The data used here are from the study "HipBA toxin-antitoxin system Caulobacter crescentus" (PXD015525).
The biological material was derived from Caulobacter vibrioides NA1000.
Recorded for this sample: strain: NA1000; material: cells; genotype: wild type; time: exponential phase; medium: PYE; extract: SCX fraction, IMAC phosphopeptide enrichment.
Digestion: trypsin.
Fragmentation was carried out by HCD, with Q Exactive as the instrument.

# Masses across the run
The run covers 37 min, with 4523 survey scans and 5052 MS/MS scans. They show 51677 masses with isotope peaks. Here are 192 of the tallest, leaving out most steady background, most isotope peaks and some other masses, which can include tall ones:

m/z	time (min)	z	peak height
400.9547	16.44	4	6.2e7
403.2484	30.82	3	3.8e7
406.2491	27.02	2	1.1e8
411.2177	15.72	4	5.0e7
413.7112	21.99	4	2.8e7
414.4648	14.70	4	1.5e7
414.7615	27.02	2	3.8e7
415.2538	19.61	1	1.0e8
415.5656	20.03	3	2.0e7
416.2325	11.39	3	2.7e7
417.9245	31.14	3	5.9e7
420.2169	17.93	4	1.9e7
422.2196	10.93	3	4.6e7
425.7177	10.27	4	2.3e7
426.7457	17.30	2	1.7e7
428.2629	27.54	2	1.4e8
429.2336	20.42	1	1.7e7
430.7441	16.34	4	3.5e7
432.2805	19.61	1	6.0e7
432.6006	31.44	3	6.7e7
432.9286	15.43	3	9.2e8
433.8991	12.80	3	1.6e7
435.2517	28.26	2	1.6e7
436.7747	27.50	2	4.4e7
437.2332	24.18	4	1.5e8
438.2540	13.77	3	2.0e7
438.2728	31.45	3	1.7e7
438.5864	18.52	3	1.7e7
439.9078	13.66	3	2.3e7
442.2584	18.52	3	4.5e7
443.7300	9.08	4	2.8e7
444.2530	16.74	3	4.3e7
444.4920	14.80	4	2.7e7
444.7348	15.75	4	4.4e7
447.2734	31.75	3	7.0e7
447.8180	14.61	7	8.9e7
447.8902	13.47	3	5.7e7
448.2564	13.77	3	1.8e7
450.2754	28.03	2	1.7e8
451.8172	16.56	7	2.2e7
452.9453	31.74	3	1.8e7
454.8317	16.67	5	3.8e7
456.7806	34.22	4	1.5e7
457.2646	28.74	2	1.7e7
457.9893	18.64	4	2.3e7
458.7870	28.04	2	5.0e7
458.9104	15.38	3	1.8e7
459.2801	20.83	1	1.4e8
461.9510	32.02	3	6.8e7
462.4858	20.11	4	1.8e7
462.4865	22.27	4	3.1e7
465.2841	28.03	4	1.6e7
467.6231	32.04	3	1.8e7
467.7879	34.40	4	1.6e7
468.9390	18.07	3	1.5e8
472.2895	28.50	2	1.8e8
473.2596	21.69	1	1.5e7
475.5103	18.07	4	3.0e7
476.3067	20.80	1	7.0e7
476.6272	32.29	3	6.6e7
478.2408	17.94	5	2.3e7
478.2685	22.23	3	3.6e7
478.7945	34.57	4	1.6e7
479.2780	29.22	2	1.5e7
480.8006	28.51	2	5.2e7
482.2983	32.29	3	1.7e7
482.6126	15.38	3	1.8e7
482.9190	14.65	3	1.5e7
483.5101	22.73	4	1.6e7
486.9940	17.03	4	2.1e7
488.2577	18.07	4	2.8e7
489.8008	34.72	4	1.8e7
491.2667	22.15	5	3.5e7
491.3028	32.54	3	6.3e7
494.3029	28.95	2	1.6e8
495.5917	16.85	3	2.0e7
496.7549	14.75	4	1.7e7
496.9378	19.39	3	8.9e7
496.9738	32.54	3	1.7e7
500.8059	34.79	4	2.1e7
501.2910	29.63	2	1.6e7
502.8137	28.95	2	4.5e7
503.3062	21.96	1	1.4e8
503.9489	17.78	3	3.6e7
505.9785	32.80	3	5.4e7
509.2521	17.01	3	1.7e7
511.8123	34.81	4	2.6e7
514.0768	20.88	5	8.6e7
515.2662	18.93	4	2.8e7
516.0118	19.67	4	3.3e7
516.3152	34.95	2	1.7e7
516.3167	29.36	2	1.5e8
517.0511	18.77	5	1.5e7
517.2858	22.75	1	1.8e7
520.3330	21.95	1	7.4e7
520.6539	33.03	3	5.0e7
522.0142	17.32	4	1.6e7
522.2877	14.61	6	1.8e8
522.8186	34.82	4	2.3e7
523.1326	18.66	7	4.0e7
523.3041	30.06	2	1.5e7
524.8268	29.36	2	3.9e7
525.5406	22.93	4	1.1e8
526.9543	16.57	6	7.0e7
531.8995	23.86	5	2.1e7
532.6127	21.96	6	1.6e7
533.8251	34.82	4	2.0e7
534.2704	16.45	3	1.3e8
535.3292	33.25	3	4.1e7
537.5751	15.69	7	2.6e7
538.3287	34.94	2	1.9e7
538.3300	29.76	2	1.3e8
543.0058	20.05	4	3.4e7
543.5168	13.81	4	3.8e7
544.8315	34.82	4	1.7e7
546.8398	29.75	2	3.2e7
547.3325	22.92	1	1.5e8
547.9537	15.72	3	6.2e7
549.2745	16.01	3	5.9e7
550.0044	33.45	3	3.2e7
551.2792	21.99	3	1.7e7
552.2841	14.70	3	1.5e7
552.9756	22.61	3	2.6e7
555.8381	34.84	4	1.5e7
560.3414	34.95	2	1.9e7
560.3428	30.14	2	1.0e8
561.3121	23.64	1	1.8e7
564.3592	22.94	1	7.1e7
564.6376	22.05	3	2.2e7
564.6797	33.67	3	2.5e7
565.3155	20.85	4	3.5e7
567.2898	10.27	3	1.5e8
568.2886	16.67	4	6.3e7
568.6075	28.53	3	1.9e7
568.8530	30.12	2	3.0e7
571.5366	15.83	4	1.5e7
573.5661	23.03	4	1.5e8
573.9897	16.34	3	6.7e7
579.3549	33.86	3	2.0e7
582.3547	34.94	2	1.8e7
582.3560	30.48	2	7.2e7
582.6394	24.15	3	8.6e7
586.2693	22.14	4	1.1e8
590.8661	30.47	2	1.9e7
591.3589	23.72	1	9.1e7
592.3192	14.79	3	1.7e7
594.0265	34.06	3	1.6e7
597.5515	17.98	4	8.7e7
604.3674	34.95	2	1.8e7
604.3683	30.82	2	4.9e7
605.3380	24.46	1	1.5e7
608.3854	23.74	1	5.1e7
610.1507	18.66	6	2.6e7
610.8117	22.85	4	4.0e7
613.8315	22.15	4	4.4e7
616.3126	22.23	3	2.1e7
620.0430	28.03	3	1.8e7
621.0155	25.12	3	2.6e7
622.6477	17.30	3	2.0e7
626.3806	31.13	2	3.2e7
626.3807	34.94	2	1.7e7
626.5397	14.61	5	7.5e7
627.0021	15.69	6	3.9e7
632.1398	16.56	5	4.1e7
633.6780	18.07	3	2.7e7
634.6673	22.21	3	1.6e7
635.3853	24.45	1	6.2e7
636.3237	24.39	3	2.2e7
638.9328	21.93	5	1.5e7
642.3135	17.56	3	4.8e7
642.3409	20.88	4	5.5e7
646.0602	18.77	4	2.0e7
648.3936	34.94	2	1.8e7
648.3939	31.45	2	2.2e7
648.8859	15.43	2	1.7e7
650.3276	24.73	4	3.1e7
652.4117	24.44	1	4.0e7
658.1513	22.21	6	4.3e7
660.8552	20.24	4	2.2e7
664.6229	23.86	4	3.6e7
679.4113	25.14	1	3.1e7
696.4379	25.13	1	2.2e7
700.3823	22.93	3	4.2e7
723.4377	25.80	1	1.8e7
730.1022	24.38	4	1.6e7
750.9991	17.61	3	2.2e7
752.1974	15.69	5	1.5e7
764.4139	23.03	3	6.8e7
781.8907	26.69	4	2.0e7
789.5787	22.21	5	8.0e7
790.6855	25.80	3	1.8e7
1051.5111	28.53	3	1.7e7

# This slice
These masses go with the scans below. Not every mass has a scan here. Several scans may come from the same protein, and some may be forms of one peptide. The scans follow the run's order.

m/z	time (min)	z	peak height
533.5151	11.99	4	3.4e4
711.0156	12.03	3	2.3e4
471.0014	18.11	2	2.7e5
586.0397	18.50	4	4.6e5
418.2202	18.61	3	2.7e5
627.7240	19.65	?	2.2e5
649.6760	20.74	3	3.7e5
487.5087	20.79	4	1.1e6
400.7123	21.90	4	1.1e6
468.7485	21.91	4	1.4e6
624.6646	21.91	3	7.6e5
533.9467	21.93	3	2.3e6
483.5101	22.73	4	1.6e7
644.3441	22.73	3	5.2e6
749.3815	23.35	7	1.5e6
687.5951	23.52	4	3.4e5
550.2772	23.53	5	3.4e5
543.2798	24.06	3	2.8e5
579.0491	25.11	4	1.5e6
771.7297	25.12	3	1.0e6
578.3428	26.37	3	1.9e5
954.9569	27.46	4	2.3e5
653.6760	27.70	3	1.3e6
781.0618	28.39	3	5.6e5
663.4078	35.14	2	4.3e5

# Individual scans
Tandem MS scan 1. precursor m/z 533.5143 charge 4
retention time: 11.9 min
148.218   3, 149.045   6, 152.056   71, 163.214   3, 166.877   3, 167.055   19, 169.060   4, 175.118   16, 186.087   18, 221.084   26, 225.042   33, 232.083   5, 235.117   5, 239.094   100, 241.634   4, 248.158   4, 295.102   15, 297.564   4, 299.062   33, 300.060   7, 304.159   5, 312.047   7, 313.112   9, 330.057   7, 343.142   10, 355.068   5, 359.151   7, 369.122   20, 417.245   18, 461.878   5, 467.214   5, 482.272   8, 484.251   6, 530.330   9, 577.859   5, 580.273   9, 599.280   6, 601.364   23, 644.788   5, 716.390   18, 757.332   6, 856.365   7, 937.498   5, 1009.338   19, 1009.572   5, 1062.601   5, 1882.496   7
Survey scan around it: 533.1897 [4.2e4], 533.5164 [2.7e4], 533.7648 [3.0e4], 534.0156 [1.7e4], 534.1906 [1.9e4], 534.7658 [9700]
Peptide: QARQDHHSAQQQDAIIER
How sure: 90%
Other possibilities: -
Fragment matches:
ion	m/z
y1+	175.118
y2+	304.159
y3+	417.245
y4+	530.330
b10++	580.273
b5+	599.280
y5+	601.364
y6+	716.390
b13-NH3++	757.332
b7-NH3+	856.365

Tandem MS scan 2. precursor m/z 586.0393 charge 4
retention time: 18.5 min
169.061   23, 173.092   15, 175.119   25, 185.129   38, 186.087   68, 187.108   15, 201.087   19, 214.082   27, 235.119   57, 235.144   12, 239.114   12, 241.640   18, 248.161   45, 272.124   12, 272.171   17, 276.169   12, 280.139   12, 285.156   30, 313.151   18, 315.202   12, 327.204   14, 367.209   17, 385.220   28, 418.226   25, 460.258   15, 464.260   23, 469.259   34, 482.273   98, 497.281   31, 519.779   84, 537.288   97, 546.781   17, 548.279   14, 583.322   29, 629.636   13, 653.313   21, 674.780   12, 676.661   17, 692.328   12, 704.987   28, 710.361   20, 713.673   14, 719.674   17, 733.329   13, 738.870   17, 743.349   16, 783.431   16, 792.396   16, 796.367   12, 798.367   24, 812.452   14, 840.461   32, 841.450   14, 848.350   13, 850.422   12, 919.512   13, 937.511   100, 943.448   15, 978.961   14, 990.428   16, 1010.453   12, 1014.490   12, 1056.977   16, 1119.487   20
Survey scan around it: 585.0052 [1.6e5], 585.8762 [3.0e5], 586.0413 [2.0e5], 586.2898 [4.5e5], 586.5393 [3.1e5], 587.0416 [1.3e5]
Peptide: LAEAADAFGRGEDPEFKPHGAR
How sure: 90%
Other possibilities: -
Fragment matches:
ion	m/z
y1+	175.119
b2+	185.129
int(AEA)	272.124
y9++	519.779
y5+	537.288
y19+++	676.661
y20+++	719.674
y21+++	743.349
y7+	812.452
y15++	850.422
y17++	943.448
y18++	978.961
y19++	1014.490

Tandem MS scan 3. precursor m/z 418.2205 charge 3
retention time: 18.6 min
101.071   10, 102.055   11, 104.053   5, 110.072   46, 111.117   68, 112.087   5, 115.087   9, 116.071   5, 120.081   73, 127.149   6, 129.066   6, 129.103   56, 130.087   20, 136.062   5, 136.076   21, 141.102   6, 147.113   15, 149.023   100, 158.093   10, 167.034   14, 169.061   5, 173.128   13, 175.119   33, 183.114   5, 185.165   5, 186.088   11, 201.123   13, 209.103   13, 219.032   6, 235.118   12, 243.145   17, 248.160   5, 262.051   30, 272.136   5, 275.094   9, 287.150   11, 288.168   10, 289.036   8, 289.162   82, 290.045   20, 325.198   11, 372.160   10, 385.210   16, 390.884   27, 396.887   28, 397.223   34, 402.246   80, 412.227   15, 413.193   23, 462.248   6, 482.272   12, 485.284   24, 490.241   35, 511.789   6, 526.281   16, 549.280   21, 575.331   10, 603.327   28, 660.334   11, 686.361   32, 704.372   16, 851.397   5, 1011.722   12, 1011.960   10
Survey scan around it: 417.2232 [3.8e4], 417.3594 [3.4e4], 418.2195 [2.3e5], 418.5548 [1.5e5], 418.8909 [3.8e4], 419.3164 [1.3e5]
Peptide: FRGELTM[Oxidation]LGGR
How sure: 99%
Other possibilities: -
Fragment matches:
ion	m/z
Imm-E	102.055
Imm-M	104.053
Imm-R-NH3	112.087
Imm-F	120.081
y1-NH3+	158.093
y1+	175.119
y3-NH3+	272.136
b2-NH3+	287.150
y3+	289.162
precursor-CH4SO+++	396.887
precursor-CH4SO+++ M+1	397.223
y4+	402.246
a4+	462.248
y5-CH4SO+	485.284
b4+	490.241
y5+	549.280
a5+	575.331
b5+	603.327
b6-H2O+	686.361
b6+	704.372

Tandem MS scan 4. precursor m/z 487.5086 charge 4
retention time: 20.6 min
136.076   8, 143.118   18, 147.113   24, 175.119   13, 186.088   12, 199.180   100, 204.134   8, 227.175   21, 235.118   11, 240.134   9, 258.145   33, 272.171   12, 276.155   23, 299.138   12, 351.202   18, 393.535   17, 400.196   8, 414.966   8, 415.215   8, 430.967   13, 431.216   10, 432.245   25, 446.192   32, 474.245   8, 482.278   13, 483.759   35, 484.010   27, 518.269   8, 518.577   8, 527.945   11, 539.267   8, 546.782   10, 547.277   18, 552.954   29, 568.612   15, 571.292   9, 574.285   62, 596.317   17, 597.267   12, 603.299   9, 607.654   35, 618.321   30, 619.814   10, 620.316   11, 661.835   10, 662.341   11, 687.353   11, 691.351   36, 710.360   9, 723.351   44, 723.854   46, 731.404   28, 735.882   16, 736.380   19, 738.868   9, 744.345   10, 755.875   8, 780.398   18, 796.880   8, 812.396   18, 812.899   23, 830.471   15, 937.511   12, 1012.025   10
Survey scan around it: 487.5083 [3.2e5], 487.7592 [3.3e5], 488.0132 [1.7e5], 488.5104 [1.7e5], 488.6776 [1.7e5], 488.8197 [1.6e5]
Peptide: LIPNNRDFM[Oxidation]VLARDEK
How sure: 99%
Other possibilities: -
Fragment matches:
ion	m/z
y1+	147.113
a2+	199.180
b2+	227.175
y2-H2O+	258.145
y2+	276.155
y14++++	430.967
y14++++ M+1	431.216
y4+	547.277
y14+++	574.285
y5+	618.321
y6+	731.404
int(PNNRDF)	744.345
y13-CH4SO++	780.398
y13++	812.396
y13++ M+1	812.899
y7+	830.471

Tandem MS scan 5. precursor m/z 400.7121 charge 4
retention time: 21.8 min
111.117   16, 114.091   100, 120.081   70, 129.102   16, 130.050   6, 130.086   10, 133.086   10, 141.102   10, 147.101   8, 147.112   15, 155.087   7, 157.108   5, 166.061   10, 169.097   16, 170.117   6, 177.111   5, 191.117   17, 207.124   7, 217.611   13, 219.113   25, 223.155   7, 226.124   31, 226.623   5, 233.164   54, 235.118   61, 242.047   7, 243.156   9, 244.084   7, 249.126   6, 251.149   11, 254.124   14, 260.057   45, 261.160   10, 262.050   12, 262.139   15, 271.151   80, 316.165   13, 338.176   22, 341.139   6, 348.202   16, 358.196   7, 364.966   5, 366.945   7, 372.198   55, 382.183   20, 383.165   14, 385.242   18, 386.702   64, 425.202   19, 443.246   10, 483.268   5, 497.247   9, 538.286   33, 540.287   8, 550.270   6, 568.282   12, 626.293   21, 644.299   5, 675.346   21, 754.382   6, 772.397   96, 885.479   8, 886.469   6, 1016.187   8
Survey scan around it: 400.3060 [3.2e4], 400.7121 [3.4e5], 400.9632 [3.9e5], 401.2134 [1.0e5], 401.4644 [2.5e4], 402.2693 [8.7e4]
Peptide: RNEPAFLPHIYDK
How sure: 99%
Other possibilities: -
Fragment matches:
ion	m/z
Imm-F	120.081
y1-H2O+	129.102
y1-NH3+	130.086
int(PA-CO)	141.102
y1+	147.112
int(PA)	169.097
int(AF-CO)	191.117
int(PH-CO)	207.124
int(AF)	219.113
int(HI-CO)	223.155
int(FL-CO)	233.164
int(PH)	235.118
a2+	243.156
b4++	249.126
int(HI)	251.149
b2-NH3+	254.124
int(FL)	261.160
y2+	262.139
b2+	271.151
int(PAF)	316.165
y5++	338.176
int(LPH)	348.202
a3+	372.198
b3-H2O+	382.183
b3-NH3+	383.165
y6++	386.702
y3+	425.202
y7++	443.246
b4+	497.247
y4+	538.286
a5+	540.287
b5-H2O+	550.270
b5+	568.282
int(PHIYD)	626.293
y5+	675.346
y6-H2O+	754.382
y6+	772.397
y7+	885.479

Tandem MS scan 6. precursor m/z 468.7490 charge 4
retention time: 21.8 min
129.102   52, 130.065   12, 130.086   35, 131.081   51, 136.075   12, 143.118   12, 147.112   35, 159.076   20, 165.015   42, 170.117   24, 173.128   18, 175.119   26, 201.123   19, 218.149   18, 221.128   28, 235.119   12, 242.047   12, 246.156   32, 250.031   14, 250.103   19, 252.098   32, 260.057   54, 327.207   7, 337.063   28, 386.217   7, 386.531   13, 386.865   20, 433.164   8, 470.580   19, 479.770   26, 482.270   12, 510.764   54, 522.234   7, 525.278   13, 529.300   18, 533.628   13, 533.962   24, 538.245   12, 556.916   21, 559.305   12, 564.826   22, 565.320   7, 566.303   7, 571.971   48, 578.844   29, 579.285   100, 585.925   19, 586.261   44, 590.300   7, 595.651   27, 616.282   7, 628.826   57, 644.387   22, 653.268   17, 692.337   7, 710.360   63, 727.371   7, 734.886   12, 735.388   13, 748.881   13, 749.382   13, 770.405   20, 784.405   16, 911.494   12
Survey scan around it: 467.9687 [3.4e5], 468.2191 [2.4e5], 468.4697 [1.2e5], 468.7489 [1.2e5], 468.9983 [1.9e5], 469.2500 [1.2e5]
Peptide: SADRWQAVAEREAALAK
How sure: 99%
Other possibilities: -
Fragment matches:
ion	m/z
y1-H2O+	129.102
y1-NH3+	130.086
a2+	131.081
y1+	147.112
b2+	159.076
y2-NH3+	201.123
y2+	218.149
y9++	479.770
y10++	529.300
y14+++	533.628
y14+++ M+1	533.962
y11++	564.826
y15+++	571.971
y16+++	595.651
b5+	616.282

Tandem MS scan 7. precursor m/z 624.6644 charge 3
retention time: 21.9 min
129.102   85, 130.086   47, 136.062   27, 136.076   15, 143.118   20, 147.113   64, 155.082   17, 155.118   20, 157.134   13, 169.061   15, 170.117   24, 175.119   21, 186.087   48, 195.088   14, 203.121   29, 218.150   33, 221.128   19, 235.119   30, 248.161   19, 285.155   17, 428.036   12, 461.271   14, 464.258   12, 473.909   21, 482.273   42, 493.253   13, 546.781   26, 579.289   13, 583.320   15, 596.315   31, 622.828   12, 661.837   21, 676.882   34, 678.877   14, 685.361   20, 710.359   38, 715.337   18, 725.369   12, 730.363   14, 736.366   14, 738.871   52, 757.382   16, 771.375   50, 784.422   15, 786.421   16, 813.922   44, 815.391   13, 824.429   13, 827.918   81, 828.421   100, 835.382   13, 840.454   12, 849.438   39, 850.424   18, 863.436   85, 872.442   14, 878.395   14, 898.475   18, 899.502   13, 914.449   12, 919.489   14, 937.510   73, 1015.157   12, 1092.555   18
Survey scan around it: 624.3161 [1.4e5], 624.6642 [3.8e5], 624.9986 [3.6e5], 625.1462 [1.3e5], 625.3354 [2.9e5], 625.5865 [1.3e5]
Peptide: SADRWQAVAEREAALAK
How sure: 90%
Other possibilities: -
Fragment matches:
ion	m/z
y1-H2O+	129.102
y1-NH3+	130.086
y1+	147.113
y2+	218.150
b14++	771.375
b15++	827.918
b15++ M+1	828.421
b16++	863.436
b8+	914.449

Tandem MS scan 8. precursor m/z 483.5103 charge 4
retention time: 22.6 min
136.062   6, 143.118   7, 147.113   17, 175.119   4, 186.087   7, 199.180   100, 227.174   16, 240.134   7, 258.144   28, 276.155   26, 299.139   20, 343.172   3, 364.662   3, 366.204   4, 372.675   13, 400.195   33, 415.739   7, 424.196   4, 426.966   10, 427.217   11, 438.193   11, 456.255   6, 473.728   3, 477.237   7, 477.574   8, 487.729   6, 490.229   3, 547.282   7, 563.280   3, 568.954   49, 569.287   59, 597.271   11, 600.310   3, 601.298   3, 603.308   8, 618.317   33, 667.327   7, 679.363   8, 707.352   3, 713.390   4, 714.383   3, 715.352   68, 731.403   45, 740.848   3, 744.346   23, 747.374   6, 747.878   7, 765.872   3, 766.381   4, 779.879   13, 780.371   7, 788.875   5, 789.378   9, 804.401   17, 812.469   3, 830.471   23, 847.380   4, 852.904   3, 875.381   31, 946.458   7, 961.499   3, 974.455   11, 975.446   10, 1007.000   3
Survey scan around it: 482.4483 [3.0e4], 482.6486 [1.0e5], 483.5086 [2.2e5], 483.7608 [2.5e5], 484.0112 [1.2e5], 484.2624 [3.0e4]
Against scan 4, the neutral mass is about 15.99 Da lighter. The peaks in common include that scan's b2+, y1+, y2+, y4+, y5+, y6+ and y7+. Shifted by that mass, divided by the ion's charge: that scan's y13++ to 804.401, y14+++ to 568.954, y14++++ to 426.966.
Peptide: LIPNNRDFMVLARDEK
How sure: 99%
Other possibilities: -
Fragment matches:
ion	m/z
y1+	147.113
a2+	199.180
b2+	227.174
y2-H2O+	258.144
y2+	276.155
int(ARD)	343.172
y6++	366.204
y7++	415.739
y14++++	426.966
y14++++ M+1	427.217
int(LARD)	456.255
y4+	547.282
y14+++	568.954
y14+++ M+1	569.287
int(PNNRD)	597.271
y5-H2O+	600.310
y5-NH3+	601.298
y10-H2O++	603.308
y5+	618.317
y6-H2O+	713.390
y6-NH3+	714.383
y6+	731.403
y12++	747.374
y12++ M+1	747.878
y13++	804.401
y7-H2O+	812.469
y7+	830.471
y8+	961.499

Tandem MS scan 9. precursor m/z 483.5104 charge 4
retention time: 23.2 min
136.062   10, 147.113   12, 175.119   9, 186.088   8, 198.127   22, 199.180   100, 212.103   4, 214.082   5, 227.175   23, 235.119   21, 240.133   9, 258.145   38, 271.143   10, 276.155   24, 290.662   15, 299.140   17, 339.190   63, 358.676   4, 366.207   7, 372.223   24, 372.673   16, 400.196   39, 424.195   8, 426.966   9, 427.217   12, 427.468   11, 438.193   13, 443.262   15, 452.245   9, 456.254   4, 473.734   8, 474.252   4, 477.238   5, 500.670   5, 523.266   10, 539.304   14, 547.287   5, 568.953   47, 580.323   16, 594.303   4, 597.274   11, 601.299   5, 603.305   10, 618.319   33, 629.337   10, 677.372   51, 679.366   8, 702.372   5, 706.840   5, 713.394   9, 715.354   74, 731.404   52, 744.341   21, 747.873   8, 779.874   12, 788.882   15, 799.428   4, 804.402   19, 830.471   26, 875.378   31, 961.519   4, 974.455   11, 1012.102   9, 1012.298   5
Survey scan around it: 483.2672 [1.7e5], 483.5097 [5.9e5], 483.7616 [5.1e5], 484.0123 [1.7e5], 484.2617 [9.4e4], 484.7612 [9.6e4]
Same precursor as scan 8. Recurring here: that scan's y5+, y6+, y6++, y7+, y8+, y13++, y14+++ and y14++++.
Peptide: LIPNNRDFMVLARDEK
How sure: 99%
Other possibilities: -
Fragment matches:
ion	m/z
y1+	147.113
a2+	199.180
b2+	227.175
y2-H2O+	258.145
y2+	276.155
y6++	366.207
y14++++	426.966
y14++++ M+1	427.217
y14++++ M+2	427.468
int(LARD)	456.254
b8-NH3++	477.238
y4+	547.287
y14+++	568.953
int(PNNRD)	597.274
y5-NH3+	601.299
y10-H2O++	603.305
y5+	618.319
y6-H2O+	713.394
y6+	731.404
int(PNNRDF)	744.341
y13++	804.402
y7+	830.471
y8+	961.519

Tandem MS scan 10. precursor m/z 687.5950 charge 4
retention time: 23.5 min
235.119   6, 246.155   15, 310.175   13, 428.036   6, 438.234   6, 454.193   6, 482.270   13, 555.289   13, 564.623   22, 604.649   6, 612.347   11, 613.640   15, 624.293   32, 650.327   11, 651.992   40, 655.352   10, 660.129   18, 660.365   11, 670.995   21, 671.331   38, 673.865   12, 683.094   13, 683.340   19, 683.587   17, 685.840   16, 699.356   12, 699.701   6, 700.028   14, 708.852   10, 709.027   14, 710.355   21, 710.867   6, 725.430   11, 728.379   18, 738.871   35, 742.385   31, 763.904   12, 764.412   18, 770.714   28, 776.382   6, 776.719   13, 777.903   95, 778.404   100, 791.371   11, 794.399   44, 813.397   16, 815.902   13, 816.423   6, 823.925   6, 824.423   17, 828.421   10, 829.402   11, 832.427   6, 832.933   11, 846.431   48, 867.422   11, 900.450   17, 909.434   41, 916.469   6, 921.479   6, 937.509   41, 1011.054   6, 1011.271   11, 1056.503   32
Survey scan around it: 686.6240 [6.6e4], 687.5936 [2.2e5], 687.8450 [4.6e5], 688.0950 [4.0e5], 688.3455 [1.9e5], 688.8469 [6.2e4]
Peptide: ITREVWDRNEAIAHFDGIGEQYK
How sure: 99%
Other possibilities: -
Fragment matches:
ion	m/z
y2+	310.175
y3+	438.234
b4-H2O+	482.270
b14+++	564.623
b15+++	613.640
y5+	624.293
b10++	650.327
b16+++	651.992
b17+++	670.995
b17+++ M+1	671.331
precursor-H2O++++	683.094
precursor-NH3++++	683.340
precursor-NH3++++ M+1	683.587
b11++	685.840
b12++	742.385
b20+++	770.714
y7-H2O+	776.382
b13++	777.903
b13++ M+1	778.404
y7+	794.399
b21+++	813.397
b14++	846.431
b7+	900.450
y8+	909.434
y9+	1056.503

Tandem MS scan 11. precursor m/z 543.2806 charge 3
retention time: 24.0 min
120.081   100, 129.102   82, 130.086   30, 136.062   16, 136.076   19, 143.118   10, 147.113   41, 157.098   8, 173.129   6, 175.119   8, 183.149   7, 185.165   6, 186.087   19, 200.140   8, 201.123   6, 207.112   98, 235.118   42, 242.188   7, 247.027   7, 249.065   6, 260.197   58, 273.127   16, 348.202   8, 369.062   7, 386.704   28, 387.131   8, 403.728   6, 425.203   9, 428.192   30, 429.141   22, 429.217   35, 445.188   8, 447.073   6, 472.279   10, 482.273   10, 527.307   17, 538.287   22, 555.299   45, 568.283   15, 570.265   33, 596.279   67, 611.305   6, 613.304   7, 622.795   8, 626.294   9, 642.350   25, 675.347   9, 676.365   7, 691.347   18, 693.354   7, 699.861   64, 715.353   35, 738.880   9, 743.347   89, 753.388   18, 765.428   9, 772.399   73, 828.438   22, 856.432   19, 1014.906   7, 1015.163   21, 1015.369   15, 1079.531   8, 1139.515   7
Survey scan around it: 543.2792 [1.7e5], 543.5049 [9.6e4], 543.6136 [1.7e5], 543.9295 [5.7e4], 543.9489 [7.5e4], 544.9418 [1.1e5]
Relative to scan 5, the neutral mass is about 28.00 Da heavier. The peaks in common include that scan's y1+, y3+, y4+, y5+, y6+ and y6++. Moved by the same mass: that scan's b5+ to 596.279.
Peptide: [Formyl]-RNEPAFLPHIYDK
How sure: 80%
Other possibilities: -
Fragment matches:
ion	m/z
Imm-F	120.081
y1-H2O+	129.102
y1-NH3+	130.086
Imm-Y	136.076
y1+	147.113
int(LPH)	348.202
y6++	386.704
y3+	425.203
b3+	428.192
y4+	538.287
a5+	568.283
b5+	596.279
int(PHIYD)	626.294
y5+	675.347
a6+	715.353
b6+	743.347
y6+	772.399
a7+	828.438
b7+	856.432

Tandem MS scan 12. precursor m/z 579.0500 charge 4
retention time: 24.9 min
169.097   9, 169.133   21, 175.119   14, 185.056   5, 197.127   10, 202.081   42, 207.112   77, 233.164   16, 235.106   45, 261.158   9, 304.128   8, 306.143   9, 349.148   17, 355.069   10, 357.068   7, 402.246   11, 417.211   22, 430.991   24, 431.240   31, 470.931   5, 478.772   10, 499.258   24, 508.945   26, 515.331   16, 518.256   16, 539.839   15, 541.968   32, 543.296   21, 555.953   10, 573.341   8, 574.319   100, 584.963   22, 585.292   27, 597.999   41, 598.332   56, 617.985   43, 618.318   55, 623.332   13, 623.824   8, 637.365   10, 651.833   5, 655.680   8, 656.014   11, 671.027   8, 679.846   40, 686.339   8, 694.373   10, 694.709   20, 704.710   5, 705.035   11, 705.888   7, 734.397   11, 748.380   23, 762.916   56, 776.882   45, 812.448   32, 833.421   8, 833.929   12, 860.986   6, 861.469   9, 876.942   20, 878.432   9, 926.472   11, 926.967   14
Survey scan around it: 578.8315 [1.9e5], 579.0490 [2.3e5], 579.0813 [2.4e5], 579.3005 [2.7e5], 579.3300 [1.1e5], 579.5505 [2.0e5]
Peptide: SNFIVSIGHGTDEGLFPRNPR
How sure: 99%
Other possibilities: -
Fragment matches:
ion	m/z
y1+	175.119
b2-NH3+	185.056
b2+	202.081
b3+	349.148
y8++	478.772
y14+++	518.256
y9++	543.296
y15+++	555.953
y16+++	584.963
y16+++ M+1	585.292
y17+++	617.985
y17+++ M+1	618.318
y18+++	655.680
y18+++ M+1	656.014
y12++	679.846
y19+++	704.710
y13++	748.380
y14++	776.882
y15++	833.421
y15++ M+1	833.929
y16++	876.942
y17++	926.472
y17++ M+1	926.967

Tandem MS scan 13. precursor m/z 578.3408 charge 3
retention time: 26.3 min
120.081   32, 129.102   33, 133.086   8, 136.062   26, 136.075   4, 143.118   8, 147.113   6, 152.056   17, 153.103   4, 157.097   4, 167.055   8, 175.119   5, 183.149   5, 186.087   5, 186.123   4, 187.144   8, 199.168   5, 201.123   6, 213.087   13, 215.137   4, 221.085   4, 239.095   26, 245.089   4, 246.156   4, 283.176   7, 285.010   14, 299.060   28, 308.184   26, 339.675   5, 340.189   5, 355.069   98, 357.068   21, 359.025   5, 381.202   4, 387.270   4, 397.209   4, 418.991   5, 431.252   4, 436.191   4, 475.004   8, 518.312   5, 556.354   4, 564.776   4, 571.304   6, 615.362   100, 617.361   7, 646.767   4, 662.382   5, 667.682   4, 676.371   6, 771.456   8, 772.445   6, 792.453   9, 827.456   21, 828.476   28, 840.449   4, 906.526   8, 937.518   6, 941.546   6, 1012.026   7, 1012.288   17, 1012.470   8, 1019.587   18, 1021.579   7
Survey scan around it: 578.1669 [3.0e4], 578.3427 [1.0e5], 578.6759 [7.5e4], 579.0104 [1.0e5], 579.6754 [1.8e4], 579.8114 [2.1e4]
Peptide: LPGKPLADIGGVPMIVR
How sure: 99%
Other possibilities: -
Fragment matches:
ion	m/z
y1+	175.119
a2+	183.149
int(PGK)	283.176
y5++	308.184
y3+	387.270
int(PLAD)	397.209
y4+	518.312
y5+	615.362
y7+	771.456
b8+	792.453
y8+	828.476
y9+	941.546
b11+	1019.587

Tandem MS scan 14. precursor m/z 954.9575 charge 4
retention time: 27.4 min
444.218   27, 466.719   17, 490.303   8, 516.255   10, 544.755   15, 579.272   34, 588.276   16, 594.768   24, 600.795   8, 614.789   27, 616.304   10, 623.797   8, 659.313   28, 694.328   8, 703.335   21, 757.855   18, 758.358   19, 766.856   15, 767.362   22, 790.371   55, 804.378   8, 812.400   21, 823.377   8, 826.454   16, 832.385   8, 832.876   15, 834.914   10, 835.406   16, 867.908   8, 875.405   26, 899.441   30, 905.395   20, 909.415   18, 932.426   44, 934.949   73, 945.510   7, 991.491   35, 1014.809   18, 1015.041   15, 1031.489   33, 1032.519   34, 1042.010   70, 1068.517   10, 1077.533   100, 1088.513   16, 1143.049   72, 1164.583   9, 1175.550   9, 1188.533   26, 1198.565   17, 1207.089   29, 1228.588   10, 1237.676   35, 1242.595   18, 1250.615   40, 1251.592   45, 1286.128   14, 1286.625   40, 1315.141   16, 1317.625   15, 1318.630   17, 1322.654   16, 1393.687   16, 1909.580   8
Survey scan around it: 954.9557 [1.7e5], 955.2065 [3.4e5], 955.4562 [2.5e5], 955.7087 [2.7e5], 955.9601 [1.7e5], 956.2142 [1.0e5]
Peptide: PVYHSGYAGVGSAASQMATLAERPNLPWDSSTAPGDR
How sure: 99%
Other possibilities: -
Fragment matches:
ion	m/z
y4+	444.218
b9++	466.719
b10++	516.255
b11++	544.755
b12-H2O++	579.272
b12++	588.276
y11++	594.768
b13-H2O++	614.789
y6+	616.304
b13++	623.797
b14++	659.313
y7+	703.335
b16-H2O++	757.855
b16-NH3++	758.358
b16++	766.856
b16++ M+1	767.362
y8+	790.371
b7+	804.378
b17-H2O++	823.377
b17++	832.385
y15++	834.914
b18++	867.908
b8+	875.405
y16++	899.441
y9+	905.395
b19-H2O++	909.415
b9+	932.426
y17++	934.949
y18++	991.491
b10+	1031.489
y19++	1042.010
y20-H2O++	1068.517
y20++	1077.533
b11+	1088.513
y21++	1143.049
b12+	1175.550
y11+	1188.533
y22-NH3++	1198.565
y22++	1207.089
b13-H2O+	1228.588
y23++	1250.615
y24++	1286.128
y24++ M+1	1286.625
b26++	1315.141
b14+	1317.625
b14+ M+1	1318.630
y27++	1393.687

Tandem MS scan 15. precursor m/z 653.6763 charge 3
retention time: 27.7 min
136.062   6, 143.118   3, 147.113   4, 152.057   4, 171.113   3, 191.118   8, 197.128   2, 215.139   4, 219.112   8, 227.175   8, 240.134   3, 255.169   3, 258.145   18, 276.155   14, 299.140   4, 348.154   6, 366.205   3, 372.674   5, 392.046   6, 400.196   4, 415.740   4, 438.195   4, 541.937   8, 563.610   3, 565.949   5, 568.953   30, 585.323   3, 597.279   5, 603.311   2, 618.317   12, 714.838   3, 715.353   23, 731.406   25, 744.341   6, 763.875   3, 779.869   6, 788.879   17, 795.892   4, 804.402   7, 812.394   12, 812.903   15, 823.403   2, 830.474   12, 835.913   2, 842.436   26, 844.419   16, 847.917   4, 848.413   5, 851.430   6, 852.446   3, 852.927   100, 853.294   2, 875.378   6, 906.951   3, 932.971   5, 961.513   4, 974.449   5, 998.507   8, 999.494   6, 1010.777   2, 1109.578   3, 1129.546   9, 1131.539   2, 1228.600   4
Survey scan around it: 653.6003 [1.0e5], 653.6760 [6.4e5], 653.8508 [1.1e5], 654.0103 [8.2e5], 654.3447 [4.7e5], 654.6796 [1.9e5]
Relative to scan 9, the neutral mass is about 27.99 Da heavier. The peaks in common include that scan's y2+, y5+, y6+, y6++, y7+, y8+, y13++ and y14+++. Shifted by that mass: that scan's b2+ to 255.169.
Peptide: [Formyl]-LIPNNRDFMVLARDEK
How sure: 85%
Other possibilities: -
Fragment matches:
ion	m/z
y1+	147.113
a2+	227.175
b2+	255.169
y2-H2O+	258.145
y2+	276.155
y6++	366.205
y7++	415.740
y14+++	568.953
y5+	618.317
y6+	731.406
int(PNNRDF)	744.341
y13-NH3++	795.892
y13++	804.402
y7+	830.474
b14++	842.436
y14-NH3++	844.419
b7+	851.430
y14++	852.927
b15++	906.951
y8+	961.513
b8+	998.507
b9+	1129.546
b10+	1228.600

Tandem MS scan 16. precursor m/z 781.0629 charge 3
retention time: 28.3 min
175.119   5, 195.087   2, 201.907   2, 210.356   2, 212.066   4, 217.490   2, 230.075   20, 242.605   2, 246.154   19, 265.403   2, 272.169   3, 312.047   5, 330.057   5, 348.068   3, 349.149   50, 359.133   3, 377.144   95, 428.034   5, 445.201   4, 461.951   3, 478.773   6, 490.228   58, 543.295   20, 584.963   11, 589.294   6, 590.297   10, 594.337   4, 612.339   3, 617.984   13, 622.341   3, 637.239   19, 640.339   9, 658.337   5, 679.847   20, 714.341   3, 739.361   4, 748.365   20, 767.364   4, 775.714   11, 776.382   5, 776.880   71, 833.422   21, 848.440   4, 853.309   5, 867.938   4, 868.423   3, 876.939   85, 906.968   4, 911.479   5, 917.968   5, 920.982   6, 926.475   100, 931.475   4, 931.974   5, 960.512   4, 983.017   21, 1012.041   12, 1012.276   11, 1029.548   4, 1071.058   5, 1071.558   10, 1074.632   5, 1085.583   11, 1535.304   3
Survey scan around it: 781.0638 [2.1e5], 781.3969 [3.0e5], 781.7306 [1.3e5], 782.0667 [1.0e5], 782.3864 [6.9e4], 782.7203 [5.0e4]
Compared with scan 12, the neutral mass is about 28.00 Da heavier. The peaks in common include that scan's y8++, y9++, y12++, y13++, y14++, y15++, y16++ and y17++. Shifted by that mass: scan 12's b2+ to 230.075, b3+ to 377.144.
Peptide: [Formyl]-SNFIVSIGHGTDEGLFPRNPR
How sure: 90%
Other possibilities: -
Fragment matches:
ion	m/z
y1+	175.119
int(GH)	195.087
b2-H2O+	212.066
b2+	230.075
y2+	272.169
a3+	349.149
b3-H2O+	359.133
b3+	377.144
y8++	478.773
b4+	490.228
y9++	543.295
b5+	589.294
y5-NH3+	622.341
y12++	679.847
y13-H2O++	739.361
y13++	748.365
y14++	776.880
y15++	833.422
y16-H2O++	867.938
y16-NH3++	868.423
y16++	876.939
y17-NH3++	917.968
y17++	926.475
y18++	983.017
y9+	1085.583

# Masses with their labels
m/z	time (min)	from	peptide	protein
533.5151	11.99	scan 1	QARQDHHSAQQQDAIIER	HATPase superfamily protein (A0A0H3C7A1)
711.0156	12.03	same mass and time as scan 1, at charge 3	QARQDHHSAQQQDAIIER	HATPase superfamily protein (A0A0H3C7A1)
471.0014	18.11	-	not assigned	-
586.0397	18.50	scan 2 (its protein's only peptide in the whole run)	LAEAADAFGRGEDPEFKPHGAR	histidine kinase (A0A0H3CDR0) (rests on one peptide)
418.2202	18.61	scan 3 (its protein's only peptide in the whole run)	FRGELTM[Oxidation]LGGR	ssb (rests on one peptide)
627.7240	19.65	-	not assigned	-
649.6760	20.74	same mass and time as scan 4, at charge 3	LIPNNRDFM[Oxidation]VLARDEK	argD2
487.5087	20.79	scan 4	LIPNNRDFM[Oxidation]VLARDEK	argD2
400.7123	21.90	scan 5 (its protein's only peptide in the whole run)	RNEPAFLPHIYDK	Mg-dependent Dnase TatD (A0A0H3C8G2) (rests on one peptide)
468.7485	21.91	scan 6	SADRWQAVAEREAALAK	HATPase superfamily protein (A0A0H3C7A1)
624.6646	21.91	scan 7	SADRWQAVAEREAALAK	HATPase superfamily protein (A0A0H3C7A1)
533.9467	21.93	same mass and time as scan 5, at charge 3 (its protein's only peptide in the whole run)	RNEPAFLPHIYDK	Mg-dependent Dnase TatD (A0A0H3C8G2) (rests on one peptide)
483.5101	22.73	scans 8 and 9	LIPNNRDFMVLARDEK	argD2
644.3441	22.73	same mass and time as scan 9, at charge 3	LIPNNRDFMVLARDEK	argD2
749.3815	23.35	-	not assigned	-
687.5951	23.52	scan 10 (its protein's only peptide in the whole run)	ITREVWDRNEAIAHFDGIGEQYK	thrS (rests on one peptide)
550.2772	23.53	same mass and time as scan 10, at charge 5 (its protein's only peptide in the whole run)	ITREVWDRNEAIAHFDGIGEQYK	thrS (rests on one peptide)
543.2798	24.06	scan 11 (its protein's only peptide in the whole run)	[Formyl]-RNEPAFLPHIYDK (uncertain)	Mg-dependent Dnase TatD (A0A0H3C8G2), if the peptide is right (rests on one peptide)
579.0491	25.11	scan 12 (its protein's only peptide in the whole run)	SNFIVSIGHGTDEGLFPRNPR	CCNA_00059 (rests on one peptide)
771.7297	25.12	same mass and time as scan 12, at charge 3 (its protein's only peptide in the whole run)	SNFIVSIGHGTDEGLFPRNPR	CCNA_00059 (rests on one peptide)
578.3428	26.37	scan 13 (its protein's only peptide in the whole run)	LPGKPLADIGGVPMIVR	3-deoxy-manno-octulosonate cytidylyltransferase (A0A0H3CB80) (rests on one peptide)
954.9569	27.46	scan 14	PVYHSGYAGVGSAASQMATLAERPNLPWDSSTAPGDR	HATPase superfamily protein (A0A0H3C7A1)
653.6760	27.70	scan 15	[Formyl]-LIPNNRDFMVLARDEK	argD2
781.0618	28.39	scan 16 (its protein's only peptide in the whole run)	[Formyl]-SNFIVSIGHGTDEGLFPRNPR	CCNA_00059 (rests on one peptide)
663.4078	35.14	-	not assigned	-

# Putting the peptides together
- Scans 1, 6, 7 and 14: 3 peptides of HATPase superfamily protein (CCNA_01083, A0A0H3C7A1). These scans cover residues 227-243, 257-293 and 552-569 of its 663 residues.